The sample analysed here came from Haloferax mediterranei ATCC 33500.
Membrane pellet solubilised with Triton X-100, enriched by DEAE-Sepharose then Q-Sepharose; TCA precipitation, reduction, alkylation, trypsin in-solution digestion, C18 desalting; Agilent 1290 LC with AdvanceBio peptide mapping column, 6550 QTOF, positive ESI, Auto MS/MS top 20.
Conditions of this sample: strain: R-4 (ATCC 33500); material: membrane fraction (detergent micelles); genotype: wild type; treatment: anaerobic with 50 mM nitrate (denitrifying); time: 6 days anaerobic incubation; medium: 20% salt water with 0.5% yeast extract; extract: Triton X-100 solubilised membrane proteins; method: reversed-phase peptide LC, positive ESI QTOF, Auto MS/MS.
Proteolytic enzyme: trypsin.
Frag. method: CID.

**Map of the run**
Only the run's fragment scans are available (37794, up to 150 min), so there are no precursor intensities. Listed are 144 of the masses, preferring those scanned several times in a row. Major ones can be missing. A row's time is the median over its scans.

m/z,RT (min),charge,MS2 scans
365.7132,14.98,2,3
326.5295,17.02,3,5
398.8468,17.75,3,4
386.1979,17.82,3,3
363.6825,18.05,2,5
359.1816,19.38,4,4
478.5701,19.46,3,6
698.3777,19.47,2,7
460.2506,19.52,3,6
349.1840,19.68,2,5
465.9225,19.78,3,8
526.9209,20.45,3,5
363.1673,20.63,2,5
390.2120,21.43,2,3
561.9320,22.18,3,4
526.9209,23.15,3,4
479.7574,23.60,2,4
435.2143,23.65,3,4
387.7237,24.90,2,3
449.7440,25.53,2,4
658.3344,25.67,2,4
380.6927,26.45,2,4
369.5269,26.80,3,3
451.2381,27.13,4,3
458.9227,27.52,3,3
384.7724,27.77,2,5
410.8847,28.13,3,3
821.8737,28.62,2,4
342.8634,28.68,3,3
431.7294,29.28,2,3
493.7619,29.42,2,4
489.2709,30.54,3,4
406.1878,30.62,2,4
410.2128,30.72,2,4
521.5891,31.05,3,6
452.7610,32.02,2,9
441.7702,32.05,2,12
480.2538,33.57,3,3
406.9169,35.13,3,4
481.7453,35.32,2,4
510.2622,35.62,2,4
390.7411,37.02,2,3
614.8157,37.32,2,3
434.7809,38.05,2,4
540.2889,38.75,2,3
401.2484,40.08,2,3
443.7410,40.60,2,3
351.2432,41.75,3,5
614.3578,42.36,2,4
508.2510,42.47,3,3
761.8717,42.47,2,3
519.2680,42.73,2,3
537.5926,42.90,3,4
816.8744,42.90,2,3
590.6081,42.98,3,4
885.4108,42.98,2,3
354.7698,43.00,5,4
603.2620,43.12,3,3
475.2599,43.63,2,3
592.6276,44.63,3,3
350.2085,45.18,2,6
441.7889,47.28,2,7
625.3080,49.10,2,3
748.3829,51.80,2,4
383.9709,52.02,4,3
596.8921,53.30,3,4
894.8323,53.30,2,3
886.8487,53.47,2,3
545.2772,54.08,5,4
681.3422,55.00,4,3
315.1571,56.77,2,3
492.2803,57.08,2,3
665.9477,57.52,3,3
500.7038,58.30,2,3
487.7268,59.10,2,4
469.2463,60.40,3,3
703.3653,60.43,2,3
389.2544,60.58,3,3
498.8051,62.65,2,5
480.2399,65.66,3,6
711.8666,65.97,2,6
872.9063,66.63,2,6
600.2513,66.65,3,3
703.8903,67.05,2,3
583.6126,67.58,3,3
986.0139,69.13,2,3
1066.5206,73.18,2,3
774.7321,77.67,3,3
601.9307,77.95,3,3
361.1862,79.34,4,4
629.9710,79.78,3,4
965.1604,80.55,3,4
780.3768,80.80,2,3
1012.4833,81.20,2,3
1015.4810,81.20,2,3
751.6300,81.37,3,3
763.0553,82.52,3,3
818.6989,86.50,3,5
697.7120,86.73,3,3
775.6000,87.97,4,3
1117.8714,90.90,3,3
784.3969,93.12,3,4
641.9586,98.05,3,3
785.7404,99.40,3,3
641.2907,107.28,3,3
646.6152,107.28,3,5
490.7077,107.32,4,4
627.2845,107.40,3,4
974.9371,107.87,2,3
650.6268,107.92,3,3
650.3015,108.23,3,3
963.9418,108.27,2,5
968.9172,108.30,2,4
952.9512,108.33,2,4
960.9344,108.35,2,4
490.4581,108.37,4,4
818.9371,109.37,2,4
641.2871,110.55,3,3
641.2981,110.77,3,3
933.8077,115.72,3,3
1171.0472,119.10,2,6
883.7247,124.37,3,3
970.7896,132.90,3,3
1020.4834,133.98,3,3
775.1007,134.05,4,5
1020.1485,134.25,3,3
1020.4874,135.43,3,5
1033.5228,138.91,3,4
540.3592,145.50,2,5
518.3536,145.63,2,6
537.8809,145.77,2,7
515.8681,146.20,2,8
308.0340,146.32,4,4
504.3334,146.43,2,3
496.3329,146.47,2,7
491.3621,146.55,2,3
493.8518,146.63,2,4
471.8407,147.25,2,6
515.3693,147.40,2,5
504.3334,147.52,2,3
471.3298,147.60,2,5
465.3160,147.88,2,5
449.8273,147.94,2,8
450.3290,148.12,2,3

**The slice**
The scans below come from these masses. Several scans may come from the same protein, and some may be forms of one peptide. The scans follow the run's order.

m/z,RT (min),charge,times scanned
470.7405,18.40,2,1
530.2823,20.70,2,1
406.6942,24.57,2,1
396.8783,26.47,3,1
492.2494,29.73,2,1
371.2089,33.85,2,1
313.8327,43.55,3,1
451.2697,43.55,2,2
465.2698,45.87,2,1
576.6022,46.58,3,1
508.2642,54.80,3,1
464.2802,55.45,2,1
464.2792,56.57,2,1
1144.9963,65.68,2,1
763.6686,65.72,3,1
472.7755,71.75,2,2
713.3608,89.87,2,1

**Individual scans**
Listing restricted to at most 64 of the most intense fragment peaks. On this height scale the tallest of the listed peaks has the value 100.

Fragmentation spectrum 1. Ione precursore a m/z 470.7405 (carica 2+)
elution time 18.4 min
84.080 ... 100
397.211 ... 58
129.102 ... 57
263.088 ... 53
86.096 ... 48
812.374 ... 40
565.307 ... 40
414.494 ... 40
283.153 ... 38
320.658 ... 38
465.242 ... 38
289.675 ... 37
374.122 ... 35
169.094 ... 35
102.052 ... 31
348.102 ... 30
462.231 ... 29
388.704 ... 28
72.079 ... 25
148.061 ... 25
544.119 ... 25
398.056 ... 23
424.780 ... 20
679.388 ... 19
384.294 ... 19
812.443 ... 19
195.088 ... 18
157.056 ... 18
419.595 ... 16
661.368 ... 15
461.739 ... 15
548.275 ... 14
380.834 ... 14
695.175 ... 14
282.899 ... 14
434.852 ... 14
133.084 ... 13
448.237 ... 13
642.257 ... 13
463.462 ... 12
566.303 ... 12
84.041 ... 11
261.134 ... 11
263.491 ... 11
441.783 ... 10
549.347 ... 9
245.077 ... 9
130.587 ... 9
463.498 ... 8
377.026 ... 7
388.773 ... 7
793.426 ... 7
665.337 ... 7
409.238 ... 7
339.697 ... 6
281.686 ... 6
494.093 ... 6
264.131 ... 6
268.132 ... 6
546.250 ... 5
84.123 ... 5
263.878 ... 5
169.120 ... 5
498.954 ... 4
Peak labels: y1 (148.061); y2 (263.088); y5 (642.257); y7 (812.374); b5 (565.307); b5(2+) (283.153); b6(2+) (339.697); b7 (793.426); b7(2+) (397.211); y2-18 (245.077); b2-17 (169.094); b5-17 (548.275); b6-17 (661.368); b7-17(2+) (388.704); prec-18(2+) (461.739); prec-17(2+) (462.231); K-17 immonium (84.080); L/I immonium (86.096)
Proposed sequence: KGIEHLDE, 75%; KGLEHLDE, 15%
From: Chromosomal protein MC1 (HFX_2934, I3R8N8)

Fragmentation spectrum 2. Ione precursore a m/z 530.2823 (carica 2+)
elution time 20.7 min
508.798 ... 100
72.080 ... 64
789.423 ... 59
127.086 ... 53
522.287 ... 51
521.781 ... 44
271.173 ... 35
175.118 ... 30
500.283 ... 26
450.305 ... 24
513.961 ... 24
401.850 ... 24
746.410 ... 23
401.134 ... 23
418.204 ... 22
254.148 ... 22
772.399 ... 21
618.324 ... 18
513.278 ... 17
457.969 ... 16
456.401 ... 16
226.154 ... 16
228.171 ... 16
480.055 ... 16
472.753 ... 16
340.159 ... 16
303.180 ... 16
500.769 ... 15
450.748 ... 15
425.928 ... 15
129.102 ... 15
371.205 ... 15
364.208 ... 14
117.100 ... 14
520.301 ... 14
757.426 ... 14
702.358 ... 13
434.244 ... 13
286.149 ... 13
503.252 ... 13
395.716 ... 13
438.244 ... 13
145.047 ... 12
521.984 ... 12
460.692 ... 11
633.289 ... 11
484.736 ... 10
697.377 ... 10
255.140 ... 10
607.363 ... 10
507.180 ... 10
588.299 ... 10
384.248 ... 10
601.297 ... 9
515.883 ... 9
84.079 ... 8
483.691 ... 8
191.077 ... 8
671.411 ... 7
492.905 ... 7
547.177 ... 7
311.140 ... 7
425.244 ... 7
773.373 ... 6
Peak labels: none
Proposed sequence: not identified

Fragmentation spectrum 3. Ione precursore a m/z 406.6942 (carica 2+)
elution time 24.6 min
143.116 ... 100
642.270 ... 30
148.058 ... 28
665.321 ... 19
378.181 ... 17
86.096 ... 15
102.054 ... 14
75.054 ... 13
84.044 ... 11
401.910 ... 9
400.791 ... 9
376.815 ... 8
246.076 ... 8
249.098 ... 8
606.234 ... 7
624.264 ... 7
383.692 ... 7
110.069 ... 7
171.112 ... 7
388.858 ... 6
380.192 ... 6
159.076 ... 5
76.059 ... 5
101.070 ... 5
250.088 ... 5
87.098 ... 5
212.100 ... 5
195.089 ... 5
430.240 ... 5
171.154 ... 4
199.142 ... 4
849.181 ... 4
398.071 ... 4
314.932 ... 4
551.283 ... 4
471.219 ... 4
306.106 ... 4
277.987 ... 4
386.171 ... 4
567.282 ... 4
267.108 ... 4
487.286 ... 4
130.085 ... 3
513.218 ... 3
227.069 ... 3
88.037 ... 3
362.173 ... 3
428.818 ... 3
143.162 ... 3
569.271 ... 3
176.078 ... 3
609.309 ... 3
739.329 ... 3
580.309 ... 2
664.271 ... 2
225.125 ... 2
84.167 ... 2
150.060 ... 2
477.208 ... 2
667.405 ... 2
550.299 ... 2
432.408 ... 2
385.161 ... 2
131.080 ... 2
Peak labels: y1 (148.058); y5 (642.270); y6(2+) (378.181); b2 (171.112); b5 (550.299); b6 (665.321); y5-18 (624.264); a2 (143.116); EH-18 internal (249.098); EH internal (267.108); IEH internal (380.192); E-18 immonium (84.044); L/I immonium (86.096); E immonium (102.054); H immonium (110.069)
Proposed sequence: GIEHLDE, 55%; GLEHLDE, 15%
From: Chromosomal protein MC1 (HFX_2934, I3R8N8), if the peptide is right

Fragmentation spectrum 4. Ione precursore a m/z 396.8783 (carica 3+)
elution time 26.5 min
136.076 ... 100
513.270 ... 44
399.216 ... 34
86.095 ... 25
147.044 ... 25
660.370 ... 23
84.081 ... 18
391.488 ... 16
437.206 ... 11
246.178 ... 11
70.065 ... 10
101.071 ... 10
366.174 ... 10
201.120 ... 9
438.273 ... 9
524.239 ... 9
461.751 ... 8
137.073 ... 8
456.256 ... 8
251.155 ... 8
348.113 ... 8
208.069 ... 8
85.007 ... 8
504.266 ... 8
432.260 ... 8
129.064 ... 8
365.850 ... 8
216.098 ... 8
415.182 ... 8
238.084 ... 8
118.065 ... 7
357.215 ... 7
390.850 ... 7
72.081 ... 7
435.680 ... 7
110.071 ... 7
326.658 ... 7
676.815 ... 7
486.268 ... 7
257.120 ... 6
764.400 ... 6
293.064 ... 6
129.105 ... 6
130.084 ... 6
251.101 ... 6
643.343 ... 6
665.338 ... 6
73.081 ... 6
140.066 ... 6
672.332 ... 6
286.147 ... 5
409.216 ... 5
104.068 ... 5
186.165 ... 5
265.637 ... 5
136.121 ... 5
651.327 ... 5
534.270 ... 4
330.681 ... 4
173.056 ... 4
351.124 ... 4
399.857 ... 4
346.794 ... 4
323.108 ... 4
Peak labels: y2 (246.178); y7 (660.370); y8(2+) (399.216); y10(2+) (513.270); y1-17 (130.084); y3-17 (357.215); y7-17 (643.343); y10-18(2+) (504.266); a2 (251.101); GA internal (129.064); ASG internal (216.098); V immonium (72.081); K-17 immonium (84.081); L/I immonium (86.095); Q immonium (101.071); H immonium (110.071); Y immonium (136.076)
Proposed sequence: YDLHASGAQVK, 75%
From: Aspartate carbamoyltransferase (pyrB, I3R4R6), if the peptide is right

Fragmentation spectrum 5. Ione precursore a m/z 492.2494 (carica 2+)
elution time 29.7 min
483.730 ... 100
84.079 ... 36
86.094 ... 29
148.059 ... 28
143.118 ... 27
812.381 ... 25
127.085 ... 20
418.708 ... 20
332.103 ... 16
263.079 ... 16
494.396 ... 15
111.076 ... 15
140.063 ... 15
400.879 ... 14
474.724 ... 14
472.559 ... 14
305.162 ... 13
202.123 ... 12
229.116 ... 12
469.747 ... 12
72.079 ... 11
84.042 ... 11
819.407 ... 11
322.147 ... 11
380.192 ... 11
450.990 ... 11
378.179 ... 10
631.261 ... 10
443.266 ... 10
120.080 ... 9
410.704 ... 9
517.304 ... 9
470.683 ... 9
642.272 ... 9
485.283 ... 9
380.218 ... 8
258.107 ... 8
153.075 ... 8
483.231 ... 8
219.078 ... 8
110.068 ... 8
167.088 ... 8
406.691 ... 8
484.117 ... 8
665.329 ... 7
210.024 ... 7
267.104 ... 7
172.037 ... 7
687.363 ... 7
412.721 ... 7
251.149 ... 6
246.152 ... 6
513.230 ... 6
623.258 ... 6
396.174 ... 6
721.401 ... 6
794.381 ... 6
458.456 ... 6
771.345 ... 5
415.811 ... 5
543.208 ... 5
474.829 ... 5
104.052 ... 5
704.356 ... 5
Peak labels: y1 (148.059); y4 (513.230); y5 (642.272); y6(2+) (378.179); y7 (812.381); y7(2+) (406.691); b6 (721.401); b7(2+) (418.708); y7-18 (794.381); b7-17 (819.407); prec-18(2+) (483.231); prec-17(2+) (483.730); IEH internal (380.192); L/I immonium (86.094)
Proposed sequence: K[+43.0058]GIEHLDE, 75%; [+43.0058]-KGIEHLDE, 15%
From: Chromosomal protein MC1 (HFX_2934, I3R8N8)

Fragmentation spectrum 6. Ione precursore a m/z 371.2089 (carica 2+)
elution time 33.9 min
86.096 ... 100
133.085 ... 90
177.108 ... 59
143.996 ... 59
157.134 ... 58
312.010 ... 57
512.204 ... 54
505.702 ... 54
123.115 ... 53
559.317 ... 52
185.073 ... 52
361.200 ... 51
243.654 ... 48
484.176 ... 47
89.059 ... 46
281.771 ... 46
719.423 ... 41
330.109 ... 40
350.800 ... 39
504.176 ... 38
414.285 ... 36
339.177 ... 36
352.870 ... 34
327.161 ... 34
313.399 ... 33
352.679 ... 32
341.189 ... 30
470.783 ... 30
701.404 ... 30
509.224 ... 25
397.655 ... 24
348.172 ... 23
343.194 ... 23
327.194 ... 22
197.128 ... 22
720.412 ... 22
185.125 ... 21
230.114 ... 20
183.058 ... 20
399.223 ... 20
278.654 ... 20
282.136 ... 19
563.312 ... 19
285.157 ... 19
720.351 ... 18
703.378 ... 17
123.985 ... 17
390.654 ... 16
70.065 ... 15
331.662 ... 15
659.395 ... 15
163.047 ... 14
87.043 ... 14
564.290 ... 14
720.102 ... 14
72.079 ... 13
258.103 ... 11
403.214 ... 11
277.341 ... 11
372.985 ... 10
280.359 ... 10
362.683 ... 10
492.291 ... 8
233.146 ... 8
Peak labels: none
Proposed sequence: unknown

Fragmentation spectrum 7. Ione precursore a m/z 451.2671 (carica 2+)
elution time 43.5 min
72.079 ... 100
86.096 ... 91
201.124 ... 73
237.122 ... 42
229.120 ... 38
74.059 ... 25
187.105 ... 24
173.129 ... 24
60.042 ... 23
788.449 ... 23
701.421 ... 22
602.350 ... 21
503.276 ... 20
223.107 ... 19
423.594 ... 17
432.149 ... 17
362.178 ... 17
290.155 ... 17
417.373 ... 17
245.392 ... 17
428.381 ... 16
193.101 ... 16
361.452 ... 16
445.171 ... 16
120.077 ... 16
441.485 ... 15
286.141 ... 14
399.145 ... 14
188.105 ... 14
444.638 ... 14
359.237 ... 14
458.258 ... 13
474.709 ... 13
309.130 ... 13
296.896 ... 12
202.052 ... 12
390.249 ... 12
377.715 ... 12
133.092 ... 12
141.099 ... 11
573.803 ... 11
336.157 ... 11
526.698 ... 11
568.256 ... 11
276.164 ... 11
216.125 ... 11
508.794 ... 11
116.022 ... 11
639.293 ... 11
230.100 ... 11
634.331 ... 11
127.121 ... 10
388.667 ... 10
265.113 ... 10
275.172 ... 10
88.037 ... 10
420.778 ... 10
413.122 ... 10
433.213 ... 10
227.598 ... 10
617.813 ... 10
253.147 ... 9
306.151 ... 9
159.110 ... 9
Peak labels: y3 (275.172); y5 (503.276); y6 (602.350); y7 (701.421); y8 (788.449); b2 (201.124); a2 (173.129); IDG internal (286.141); V immonium (72.079); L/I immonium (86.096)
Proposed sequence: LSVVIDGAK, 90%
From: Type IV pilin (HFX_2456, I3R7D1)

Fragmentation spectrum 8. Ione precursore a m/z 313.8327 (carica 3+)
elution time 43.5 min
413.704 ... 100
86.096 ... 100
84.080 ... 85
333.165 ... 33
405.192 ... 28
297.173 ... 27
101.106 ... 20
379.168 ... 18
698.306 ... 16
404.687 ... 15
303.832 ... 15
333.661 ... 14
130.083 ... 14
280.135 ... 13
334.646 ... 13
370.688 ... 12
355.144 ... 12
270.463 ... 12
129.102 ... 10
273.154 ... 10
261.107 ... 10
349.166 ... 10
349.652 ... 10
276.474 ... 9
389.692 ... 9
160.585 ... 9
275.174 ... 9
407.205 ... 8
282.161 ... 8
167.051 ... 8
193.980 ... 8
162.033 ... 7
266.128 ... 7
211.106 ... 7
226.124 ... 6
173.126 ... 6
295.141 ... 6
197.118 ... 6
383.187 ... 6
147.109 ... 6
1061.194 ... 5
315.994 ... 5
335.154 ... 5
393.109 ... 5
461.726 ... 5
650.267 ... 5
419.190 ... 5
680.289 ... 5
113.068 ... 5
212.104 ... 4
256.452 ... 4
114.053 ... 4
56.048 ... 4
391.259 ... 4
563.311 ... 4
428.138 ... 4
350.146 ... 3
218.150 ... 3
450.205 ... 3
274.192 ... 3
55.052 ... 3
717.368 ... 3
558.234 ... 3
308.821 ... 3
Peak labels: y2 (218.150); y3 (275.174); y4 (428.138); y8(2+) (413.704); y1-18 (129.102); y8-17(2+) (405.192); a2 (173.126); K-17 immonium (84.080); L/I immonium (86.096); K immonium (101.106)
Proposed sequence: LSVVIDGAK, carrying a calcium ion in place of two protons (+37.947 Da) at an undetermined site, 90%
From: Type IV pilin (HFX_2456, I3R7D1)

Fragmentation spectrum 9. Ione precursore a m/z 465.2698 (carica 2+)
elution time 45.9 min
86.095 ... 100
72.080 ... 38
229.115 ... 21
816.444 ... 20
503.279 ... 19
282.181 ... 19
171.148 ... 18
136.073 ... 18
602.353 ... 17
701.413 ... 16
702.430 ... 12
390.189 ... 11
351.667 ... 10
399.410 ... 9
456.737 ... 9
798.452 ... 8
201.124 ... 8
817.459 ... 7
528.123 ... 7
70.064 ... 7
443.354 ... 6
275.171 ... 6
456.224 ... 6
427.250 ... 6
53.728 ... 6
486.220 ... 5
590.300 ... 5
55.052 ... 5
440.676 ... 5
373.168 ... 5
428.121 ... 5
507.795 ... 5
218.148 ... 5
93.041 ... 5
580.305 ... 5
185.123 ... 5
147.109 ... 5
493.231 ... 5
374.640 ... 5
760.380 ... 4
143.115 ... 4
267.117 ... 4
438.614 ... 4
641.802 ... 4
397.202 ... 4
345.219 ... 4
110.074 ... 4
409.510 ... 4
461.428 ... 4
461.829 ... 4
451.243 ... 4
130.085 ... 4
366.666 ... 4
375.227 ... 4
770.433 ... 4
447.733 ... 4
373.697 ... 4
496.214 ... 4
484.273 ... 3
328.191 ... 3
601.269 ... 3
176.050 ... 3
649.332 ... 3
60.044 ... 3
Relative to scan 7, the neutral mass is about 28.01 Da heavier. Recurring here: scan 7's y3, y5, y6 and y7. Shifted by that mass: scan 7's y8 to 816.444.
Peak labels: y2 (218.148); y3 (275.171); y4 (390.189); y5 (503.279); y6 (602.353); y7 (701.413); y8 (816.444); b2 (229.115); b3 (328.191); b4 (427.250); y1-17 (130.085); y4-17 (373.168); a2 (201.124); V immonium (72.080); L/I immonium (86.095)
Proposed sequence: LS[+27.9949]VVIDGAK, 70%; [+27.9949]-LSVVIDGAK, 15%
From: Type IV pilin (HFX_2456, I3R7D1)

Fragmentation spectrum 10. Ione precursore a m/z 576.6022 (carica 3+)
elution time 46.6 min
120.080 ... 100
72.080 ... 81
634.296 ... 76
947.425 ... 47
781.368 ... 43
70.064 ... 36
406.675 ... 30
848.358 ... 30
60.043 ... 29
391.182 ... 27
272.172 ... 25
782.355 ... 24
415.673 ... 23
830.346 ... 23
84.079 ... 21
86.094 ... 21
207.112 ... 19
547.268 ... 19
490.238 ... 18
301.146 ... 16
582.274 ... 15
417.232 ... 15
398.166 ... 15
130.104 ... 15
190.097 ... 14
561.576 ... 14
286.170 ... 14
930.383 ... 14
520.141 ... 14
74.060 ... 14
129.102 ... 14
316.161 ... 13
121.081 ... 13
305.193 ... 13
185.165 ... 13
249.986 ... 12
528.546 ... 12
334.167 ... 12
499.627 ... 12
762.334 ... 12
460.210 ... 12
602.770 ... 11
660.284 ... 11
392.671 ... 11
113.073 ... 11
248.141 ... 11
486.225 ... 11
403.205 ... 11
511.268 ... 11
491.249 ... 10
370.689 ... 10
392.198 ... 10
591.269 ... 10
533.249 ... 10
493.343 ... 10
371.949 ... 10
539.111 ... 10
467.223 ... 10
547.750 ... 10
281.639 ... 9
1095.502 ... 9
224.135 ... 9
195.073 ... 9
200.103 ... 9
Peak labels: y2 (272.172); y3 (403.205); y4 (490.238); y5 (547.268); y6 (634.296); y7 (781.368); y7(2+) (391.182); b6 (660.284); b8 (848.358); b9 (947.425); b10(2+) (547.750); b11(2+) (591.269); b8-18 (830.346); b8-18(2+) (415.673); b11-18(2+) (582.274); P immonium (70.064); V immonium (72.080); T immonium (74.060); K-17 immonium (84.079); F immonium (120.080)
Proposed sequence: KEDGTETSVFSGSMPR, 99%
From: Chromosomal protein MC1 (HFX_2934, I3R8N8)

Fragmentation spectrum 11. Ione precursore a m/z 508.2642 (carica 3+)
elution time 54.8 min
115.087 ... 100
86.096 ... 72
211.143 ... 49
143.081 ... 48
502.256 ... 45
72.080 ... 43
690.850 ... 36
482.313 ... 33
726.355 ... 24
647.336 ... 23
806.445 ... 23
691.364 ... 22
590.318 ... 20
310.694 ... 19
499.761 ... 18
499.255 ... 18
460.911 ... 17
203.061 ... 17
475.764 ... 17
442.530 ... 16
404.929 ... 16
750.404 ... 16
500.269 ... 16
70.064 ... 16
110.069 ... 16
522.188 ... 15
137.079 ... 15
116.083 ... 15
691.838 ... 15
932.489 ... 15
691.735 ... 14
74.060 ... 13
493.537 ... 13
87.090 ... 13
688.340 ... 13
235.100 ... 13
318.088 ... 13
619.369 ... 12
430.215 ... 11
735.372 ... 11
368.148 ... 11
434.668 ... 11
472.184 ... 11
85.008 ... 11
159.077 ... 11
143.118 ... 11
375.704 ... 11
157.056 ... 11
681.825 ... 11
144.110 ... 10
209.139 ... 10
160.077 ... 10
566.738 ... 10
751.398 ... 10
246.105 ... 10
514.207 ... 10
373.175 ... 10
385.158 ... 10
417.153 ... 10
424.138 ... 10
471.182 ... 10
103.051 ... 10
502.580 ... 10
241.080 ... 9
Peak labels: y4 (482.313); y5 (619.369); y6 (750.404); y6(2+) (375.704); y8(2+) (475.764); y11(2+) (647.336); y12(2+) (690.850); y13(2+) (726.355); b2 (143.081); a2 (115.087); prec-18(3+) (502.256); prec-17(3+) (502.580); AS internal (159.077); PL internal (211.143); P immonium (70.064); V immonium (72.080); T immonium (74.060); L/I immonium (86.096); H immonium (110.069)
Proposed sequence: AASDDLTVMHPLPR, 99%
From: Aspartate carbamoyltransferase (pyrB, I3R4R6)

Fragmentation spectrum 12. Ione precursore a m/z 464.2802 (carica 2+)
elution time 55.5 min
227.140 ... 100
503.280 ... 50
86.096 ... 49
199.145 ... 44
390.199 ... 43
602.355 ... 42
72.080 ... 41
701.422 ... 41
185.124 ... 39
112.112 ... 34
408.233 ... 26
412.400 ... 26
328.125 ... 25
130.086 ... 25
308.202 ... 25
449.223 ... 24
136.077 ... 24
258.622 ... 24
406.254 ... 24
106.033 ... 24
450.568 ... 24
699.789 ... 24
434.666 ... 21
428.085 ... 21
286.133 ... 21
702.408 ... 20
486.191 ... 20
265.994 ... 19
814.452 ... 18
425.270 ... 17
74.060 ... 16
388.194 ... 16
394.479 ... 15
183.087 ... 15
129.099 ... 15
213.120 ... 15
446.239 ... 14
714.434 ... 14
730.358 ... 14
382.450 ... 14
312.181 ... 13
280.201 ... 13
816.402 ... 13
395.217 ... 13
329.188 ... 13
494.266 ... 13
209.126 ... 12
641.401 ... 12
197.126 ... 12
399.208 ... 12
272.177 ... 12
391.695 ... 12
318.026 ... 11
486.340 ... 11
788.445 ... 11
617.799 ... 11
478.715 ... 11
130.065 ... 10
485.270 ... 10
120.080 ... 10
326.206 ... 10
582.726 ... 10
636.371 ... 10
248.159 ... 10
Compared with scan 7, this peptide measures about 26.03 Da heavier. The peaks in common include that scan's y5, y6, y7 and y8.
Peak labels: y4 (390.199); y5 (503.280); y6 (602.355); y7 (701.422); y8 (788.445); b2 (227.140); b3 (326.206); b4 (425.270); y1-17 (130.086); y5-18 (485.270); b2-18 (209.126); b3-18 (308.202); a1 (112.112); a2 (199.145); V immonium (72.080); L/I immonium (86.096)
Proposed sequence: [+26.0157]-LSVVIDGAK, 85%
From: Type IV pilin (HFX_2456, I3R7D1)

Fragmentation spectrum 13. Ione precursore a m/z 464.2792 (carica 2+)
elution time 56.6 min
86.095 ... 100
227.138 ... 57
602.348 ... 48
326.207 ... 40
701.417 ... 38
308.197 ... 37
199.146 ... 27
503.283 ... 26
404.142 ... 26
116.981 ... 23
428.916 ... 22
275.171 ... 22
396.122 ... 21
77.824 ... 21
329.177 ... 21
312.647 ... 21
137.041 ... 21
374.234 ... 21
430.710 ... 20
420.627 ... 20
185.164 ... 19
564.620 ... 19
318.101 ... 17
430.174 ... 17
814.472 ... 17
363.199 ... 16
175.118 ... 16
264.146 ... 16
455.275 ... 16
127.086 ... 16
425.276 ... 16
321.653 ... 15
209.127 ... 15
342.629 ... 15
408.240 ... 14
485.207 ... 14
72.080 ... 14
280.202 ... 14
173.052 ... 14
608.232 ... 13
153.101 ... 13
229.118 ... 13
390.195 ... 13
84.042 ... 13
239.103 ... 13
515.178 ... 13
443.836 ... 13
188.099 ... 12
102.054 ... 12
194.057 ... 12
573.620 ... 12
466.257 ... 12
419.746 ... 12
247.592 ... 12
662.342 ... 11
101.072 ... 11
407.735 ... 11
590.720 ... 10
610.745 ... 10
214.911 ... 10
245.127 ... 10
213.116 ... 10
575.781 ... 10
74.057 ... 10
Peak labels: none
Proposed sequence: unknown

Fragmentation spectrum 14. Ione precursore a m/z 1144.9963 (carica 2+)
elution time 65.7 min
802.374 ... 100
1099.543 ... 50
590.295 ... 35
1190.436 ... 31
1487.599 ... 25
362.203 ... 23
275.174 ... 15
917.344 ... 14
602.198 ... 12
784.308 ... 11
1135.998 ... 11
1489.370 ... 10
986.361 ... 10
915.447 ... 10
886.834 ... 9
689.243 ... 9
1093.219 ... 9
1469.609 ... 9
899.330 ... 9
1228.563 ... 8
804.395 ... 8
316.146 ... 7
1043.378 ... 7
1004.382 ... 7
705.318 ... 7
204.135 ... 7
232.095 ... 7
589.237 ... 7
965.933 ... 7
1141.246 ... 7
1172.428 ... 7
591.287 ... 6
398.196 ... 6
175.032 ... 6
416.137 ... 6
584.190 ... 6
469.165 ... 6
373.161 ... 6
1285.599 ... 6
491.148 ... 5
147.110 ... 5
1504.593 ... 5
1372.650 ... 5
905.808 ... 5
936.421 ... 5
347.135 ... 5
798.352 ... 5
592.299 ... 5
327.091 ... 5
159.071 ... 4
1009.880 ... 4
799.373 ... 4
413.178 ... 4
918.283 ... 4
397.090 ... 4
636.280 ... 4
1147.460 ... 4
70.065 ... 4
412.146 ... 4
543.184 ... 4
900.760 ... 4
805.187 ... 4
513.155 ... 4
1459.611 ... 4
Peak labels: y1 (147.110); y2 (204.135); y3 (275.174); y4 (362.203); y6 (590.295); y7 (705.318); y8 (802.374); y9 (915.447); y11 (1099.543); y13 (1285.599); y14 (1372.650); y20(2+) (965.933); b7 (602.198); b8 (689.243); b10 (917.344); b11 (1004.382); b13 (1190.436); b16 (1487.599); b6-18 (513.155); b7-18 (584.190); b9-18 (784.308); b10-18 (899.330); b11-18 (986.361); b12-18 (1043.378); b13-18 (1172.428); b16-18 (1469.609); a16 (1459.611); prec-18(2+) (1135.998); SLD internal (316.146); MSAG internal (347.135); P immonium (70.065)
Proposed sequence: DGEGN[+0.9840]GASLDSGEPSIPDPMSAGK, 95%
From: Type IV pilin (HFX_2456, I3R7D1)

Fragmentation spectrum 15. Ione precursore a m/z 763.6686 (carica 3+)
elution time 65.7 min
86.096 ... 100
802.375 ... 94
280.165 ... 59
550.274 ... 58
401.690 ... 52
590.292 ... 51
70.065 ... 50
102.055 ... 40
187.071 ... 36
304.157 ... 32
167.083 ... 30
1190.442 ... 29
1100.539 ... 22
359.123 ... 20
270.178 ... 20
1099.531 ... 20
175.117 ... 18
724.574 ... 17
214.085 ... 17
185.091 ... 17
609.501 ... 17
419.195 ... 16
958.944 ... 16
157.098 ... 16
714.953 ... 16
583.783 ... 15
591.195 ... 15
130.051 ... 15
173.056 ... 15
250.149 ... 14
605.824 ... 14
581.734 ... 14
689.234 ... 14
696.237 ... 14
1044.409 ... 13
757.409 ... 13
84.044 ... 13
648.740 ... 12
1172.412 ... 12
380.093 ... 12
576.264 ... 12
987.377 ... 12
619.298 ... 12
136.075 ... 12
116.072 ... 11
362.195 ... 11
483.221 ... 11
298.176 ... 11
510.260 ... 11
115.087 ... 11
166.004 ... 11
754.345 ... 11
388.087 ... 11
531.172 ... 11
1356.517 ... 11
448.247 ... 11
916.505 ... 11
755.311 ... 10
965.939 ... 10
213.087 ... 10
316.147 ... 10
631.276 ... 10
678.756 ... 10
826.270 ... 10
Same neutral mass as scan 14, at another charge and at about the same time. The peaks in common include scan 14's b8, b13, y6, y8, y11 and y20(2+).
Peak labels: y6 (590.292); y8 (802.375); y8(2+) (401.690); y11 (1099.531); y11(2+) (550.274); y20(2+) (965.939); b2 (173.056); b4 (359.123); b6 (531.172); b8 (689.234); b13 (1190.442); b13-18 (1172.412); b15-18 (1356.517); PS-28 internal (157.098); PS-18 internal (167.083); PS internal (185.091); GE internal (187.071); PD internal (213.087); PSI-18 internal (280.165); PSI internal (298.176); SLD internal (316.147); P immonium (70.065); E-18 immonium (84.044); L/I immonium (86.096); E immonium (102.055); y11 isotope (1100.539)
Proposed sequence: DGEGN[+0.9840]GASLDSGEPSIPDPMSAGK, 85%
From: Type IV pilin (HFX_2456, I3R7D1)

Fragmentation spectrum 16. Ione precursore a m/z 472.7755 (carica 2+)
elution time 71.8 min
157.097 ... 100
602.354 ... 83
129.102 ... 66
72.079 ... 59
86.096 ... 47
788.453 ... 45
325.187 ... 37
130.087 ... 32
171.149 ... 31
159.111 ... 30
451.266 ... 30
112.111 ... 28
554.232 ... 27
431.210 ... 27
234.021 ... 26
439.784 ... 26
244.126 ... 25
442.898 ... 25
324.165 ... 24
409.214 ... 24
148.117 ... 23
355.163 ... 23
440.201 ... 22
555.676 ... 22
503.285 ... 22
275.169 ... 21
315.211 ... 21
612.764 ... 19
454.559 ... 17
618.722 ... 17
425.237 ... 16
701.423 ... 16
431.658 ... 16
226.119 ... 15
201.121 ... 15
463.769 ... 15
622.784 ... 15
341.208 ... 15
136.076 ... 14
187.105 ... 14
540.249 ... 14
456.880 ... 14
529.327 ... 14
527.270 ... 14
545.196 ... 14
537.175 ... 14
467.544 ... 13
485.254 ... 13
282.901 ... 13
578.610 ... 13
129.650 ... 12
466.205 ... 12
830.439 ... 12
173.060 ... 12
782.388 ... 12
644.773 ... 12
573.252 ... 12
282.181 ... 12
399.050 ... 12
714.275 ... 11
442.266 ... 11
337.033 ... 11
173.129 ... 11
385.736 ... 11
Compared with scan 7, the neutral mass is about 43.02 Da heavier. The peaks in common include that scan's y3, y5, y6, y7 and y8.
Peak labels: y3 (275.169); y5 (503.285); y6 (602.354); y7 (701.423); y8 (788.453); b1 (157.097); b2 (244.126); b4 (442.266); y1-17 (130.087); y2-17 (201.121); b2-18 (226.119); b3-18 (325.187); a1 (129.102); prec-18(2+) (463.769); V immonium (72.079); L/I immonium (86.096)
Proposed sequence: [+43.0058]-LSVVIDGAK, 90%
From: Type IV pilin (HFX_2456, I3R7D1)

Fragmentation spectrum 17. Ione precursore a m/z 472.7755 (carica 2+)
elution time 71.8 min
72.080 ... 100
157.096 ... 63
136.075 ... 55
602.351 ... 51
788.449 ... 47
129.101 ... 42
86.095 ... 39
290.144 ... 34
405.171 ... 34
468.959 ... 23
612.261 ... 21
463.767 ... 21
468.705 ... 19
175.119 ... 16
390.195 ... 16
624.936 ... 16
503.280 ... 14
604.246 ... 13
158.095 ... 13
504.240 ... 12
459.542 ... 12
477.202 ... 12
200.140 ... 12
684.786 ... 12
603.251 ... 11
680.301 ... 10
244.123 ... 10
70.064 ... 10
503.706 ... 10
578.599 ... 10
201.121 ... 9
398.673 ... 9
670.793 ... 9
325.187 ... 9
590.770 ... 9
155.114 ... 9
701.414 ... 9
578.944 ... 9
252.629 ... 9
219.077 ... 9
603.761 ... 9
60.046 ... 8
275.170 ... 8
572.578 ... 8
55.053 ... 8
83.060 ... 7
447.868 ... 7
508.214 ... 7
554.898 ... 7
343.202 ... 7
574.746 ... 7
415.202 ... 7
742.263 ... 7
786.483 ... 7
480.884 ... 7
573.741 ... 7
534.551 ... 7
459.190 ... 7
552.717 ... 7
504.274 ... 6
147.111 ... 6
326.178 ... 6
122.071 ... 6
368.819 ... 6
Same precursor as scan 16 and at about the same time. The peaks in common include scan 16's b1, b2, y3, y5, y6, y7 and y8.
Peak labels: y1 (147.111); y3 (275.170); y4 (390.195); y5 (503.280); y6 (602.351); y7 (701.414); y8 (788.449); b1 (157.096); b2 (244.123); b3 (343.202); y2-18 (200.140); y2-17 (201.121); b3-18 (325.187); a1 (129.101); prec-18(2+) (463.767); V immonium (72.080); L/I immonium (86.095)
Proposed sequence: [+43.0058]-LSVVIDGAK, 90%
From: Type IV pilin (HFX_2456, I3R7D1)

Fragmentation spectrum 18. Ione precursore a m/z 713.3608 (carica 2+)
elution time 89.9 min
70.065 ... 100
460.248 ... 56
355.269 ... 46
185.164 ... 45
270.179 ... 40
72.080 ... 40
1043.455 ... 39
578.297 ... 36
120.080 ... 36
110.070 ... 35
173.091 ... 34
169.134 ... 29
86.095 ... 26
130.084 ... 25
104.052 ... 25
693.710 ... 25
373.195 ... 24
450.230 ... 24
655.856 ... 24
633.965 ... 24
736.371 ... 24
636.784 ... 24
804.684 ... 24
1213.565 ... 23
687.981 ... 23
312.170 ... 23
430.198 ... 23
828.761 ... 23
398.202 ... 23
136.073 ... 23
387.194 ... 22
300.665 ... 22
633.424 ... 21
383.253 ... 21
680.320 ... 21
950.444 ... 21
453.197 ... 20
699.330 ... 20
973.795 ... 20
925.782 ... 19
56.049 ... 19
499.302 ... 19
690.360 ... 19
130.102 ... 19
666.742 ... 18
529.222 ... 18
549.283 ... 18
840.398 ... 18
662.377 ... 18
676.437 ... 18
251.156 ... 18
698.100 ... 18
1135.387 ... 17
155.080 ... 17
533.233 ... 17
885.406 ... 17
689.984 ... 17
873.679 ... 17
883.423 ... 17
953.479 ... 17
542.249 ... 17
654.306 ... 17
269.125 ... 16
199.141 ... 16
Peak labels: y4 (460.248); y6 (736.371); y7 (883.423); y8 (1043.455); y10 (1213.565); b3 (270.179); b6 (690.360); a2 (185.164); P immonium (70.065); V immonium (72.080); L/I immonium (86.095); F immonium (120.080)
Proposed sequence: VLGLC[+57.0215]FFEPSTR, 99%
From: Aspartate carbamoyltransferase (pyrB, I3R4R6)

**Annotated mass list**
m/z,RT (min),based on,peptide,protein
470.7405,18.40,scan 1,KGIEHLDE (I or L uncertain),Chromosomal protein MC1 (I3R8N8)
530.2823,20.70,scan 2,unknown,-
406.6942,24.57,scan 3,GIEHLDE (uncertain),"Chromosomal protein MC1 (I3R8N8), if the peptide is right"
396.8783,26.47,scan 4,YDLHASGAQVK (uncertain),"pyrB, if the peptide is right"
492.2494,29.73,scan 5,K[+43.0058]GIEHLDE (site uncertain),Chromosomal protein MC1 (I3R8N8)
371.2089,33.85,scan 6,unknown,-
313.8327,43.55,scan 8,"LSVVIDGAK and a calcium ion in place of two protons (+37.947 Da), position not fixed by the fragments",Type IV pilin (I3R7D1)
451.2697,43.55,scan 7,LSVVIDGAK,Type IV pilin (I3R7D1)
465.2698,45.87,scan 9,LS[+27.9949]VVIDGAK (site uncertain),Type IV pilin (I3R7D1)
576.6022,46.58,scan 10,KEDGTETSVFSGSMPR,Chromosomal protein MC1 (I3R8N8)
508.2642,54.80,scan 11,AASDDLTVMHPLPR,pyrB
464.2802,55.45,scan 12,[+26.0157]-LSVVIDGAK,Type IV pilin (I3R7D1)
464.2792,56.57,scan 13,unknown,-
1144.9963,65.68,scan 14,DGEGN[+0.9840]GASLDSGEPSIPDPMSAGK,Type IV pilin (I3R7D1)
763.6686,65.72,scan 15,DGEGN[+0.9840]GASLDSGEPSIPDPMSAGK,Type IV pilin (I3R7D1)
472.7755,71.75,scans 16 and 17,[+43.0058]-LSVVIDGAK,Type IV pilin (I3R7D1)
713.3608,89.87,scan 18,VLGLC[+57.0215]FFEPSTR,pyrB

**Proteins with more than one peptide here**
- Scans 1, 5 and 10: 2 peptides of Chromosomal protein MC1 (HFX_2934, I3R8N8). These scans cover residues 14-29 and 97-104 of its 104 residues. Scan 3 may belong here too.
- Scans 7, 8, 9, 12, 14, 15, 16 and 17: 2 peptides of Type IV pilin (HFX_2456, I3R7D1). These scans cover residues 87-119 of its 174 residues.
- Scans 11 and 18: 2 peptides of Aspartate carbamoyltransferase (pyrB, I3R4R6). These scans cover residues 42-53 and 252-265 of its 305 residues. Scan 4 may belong here too.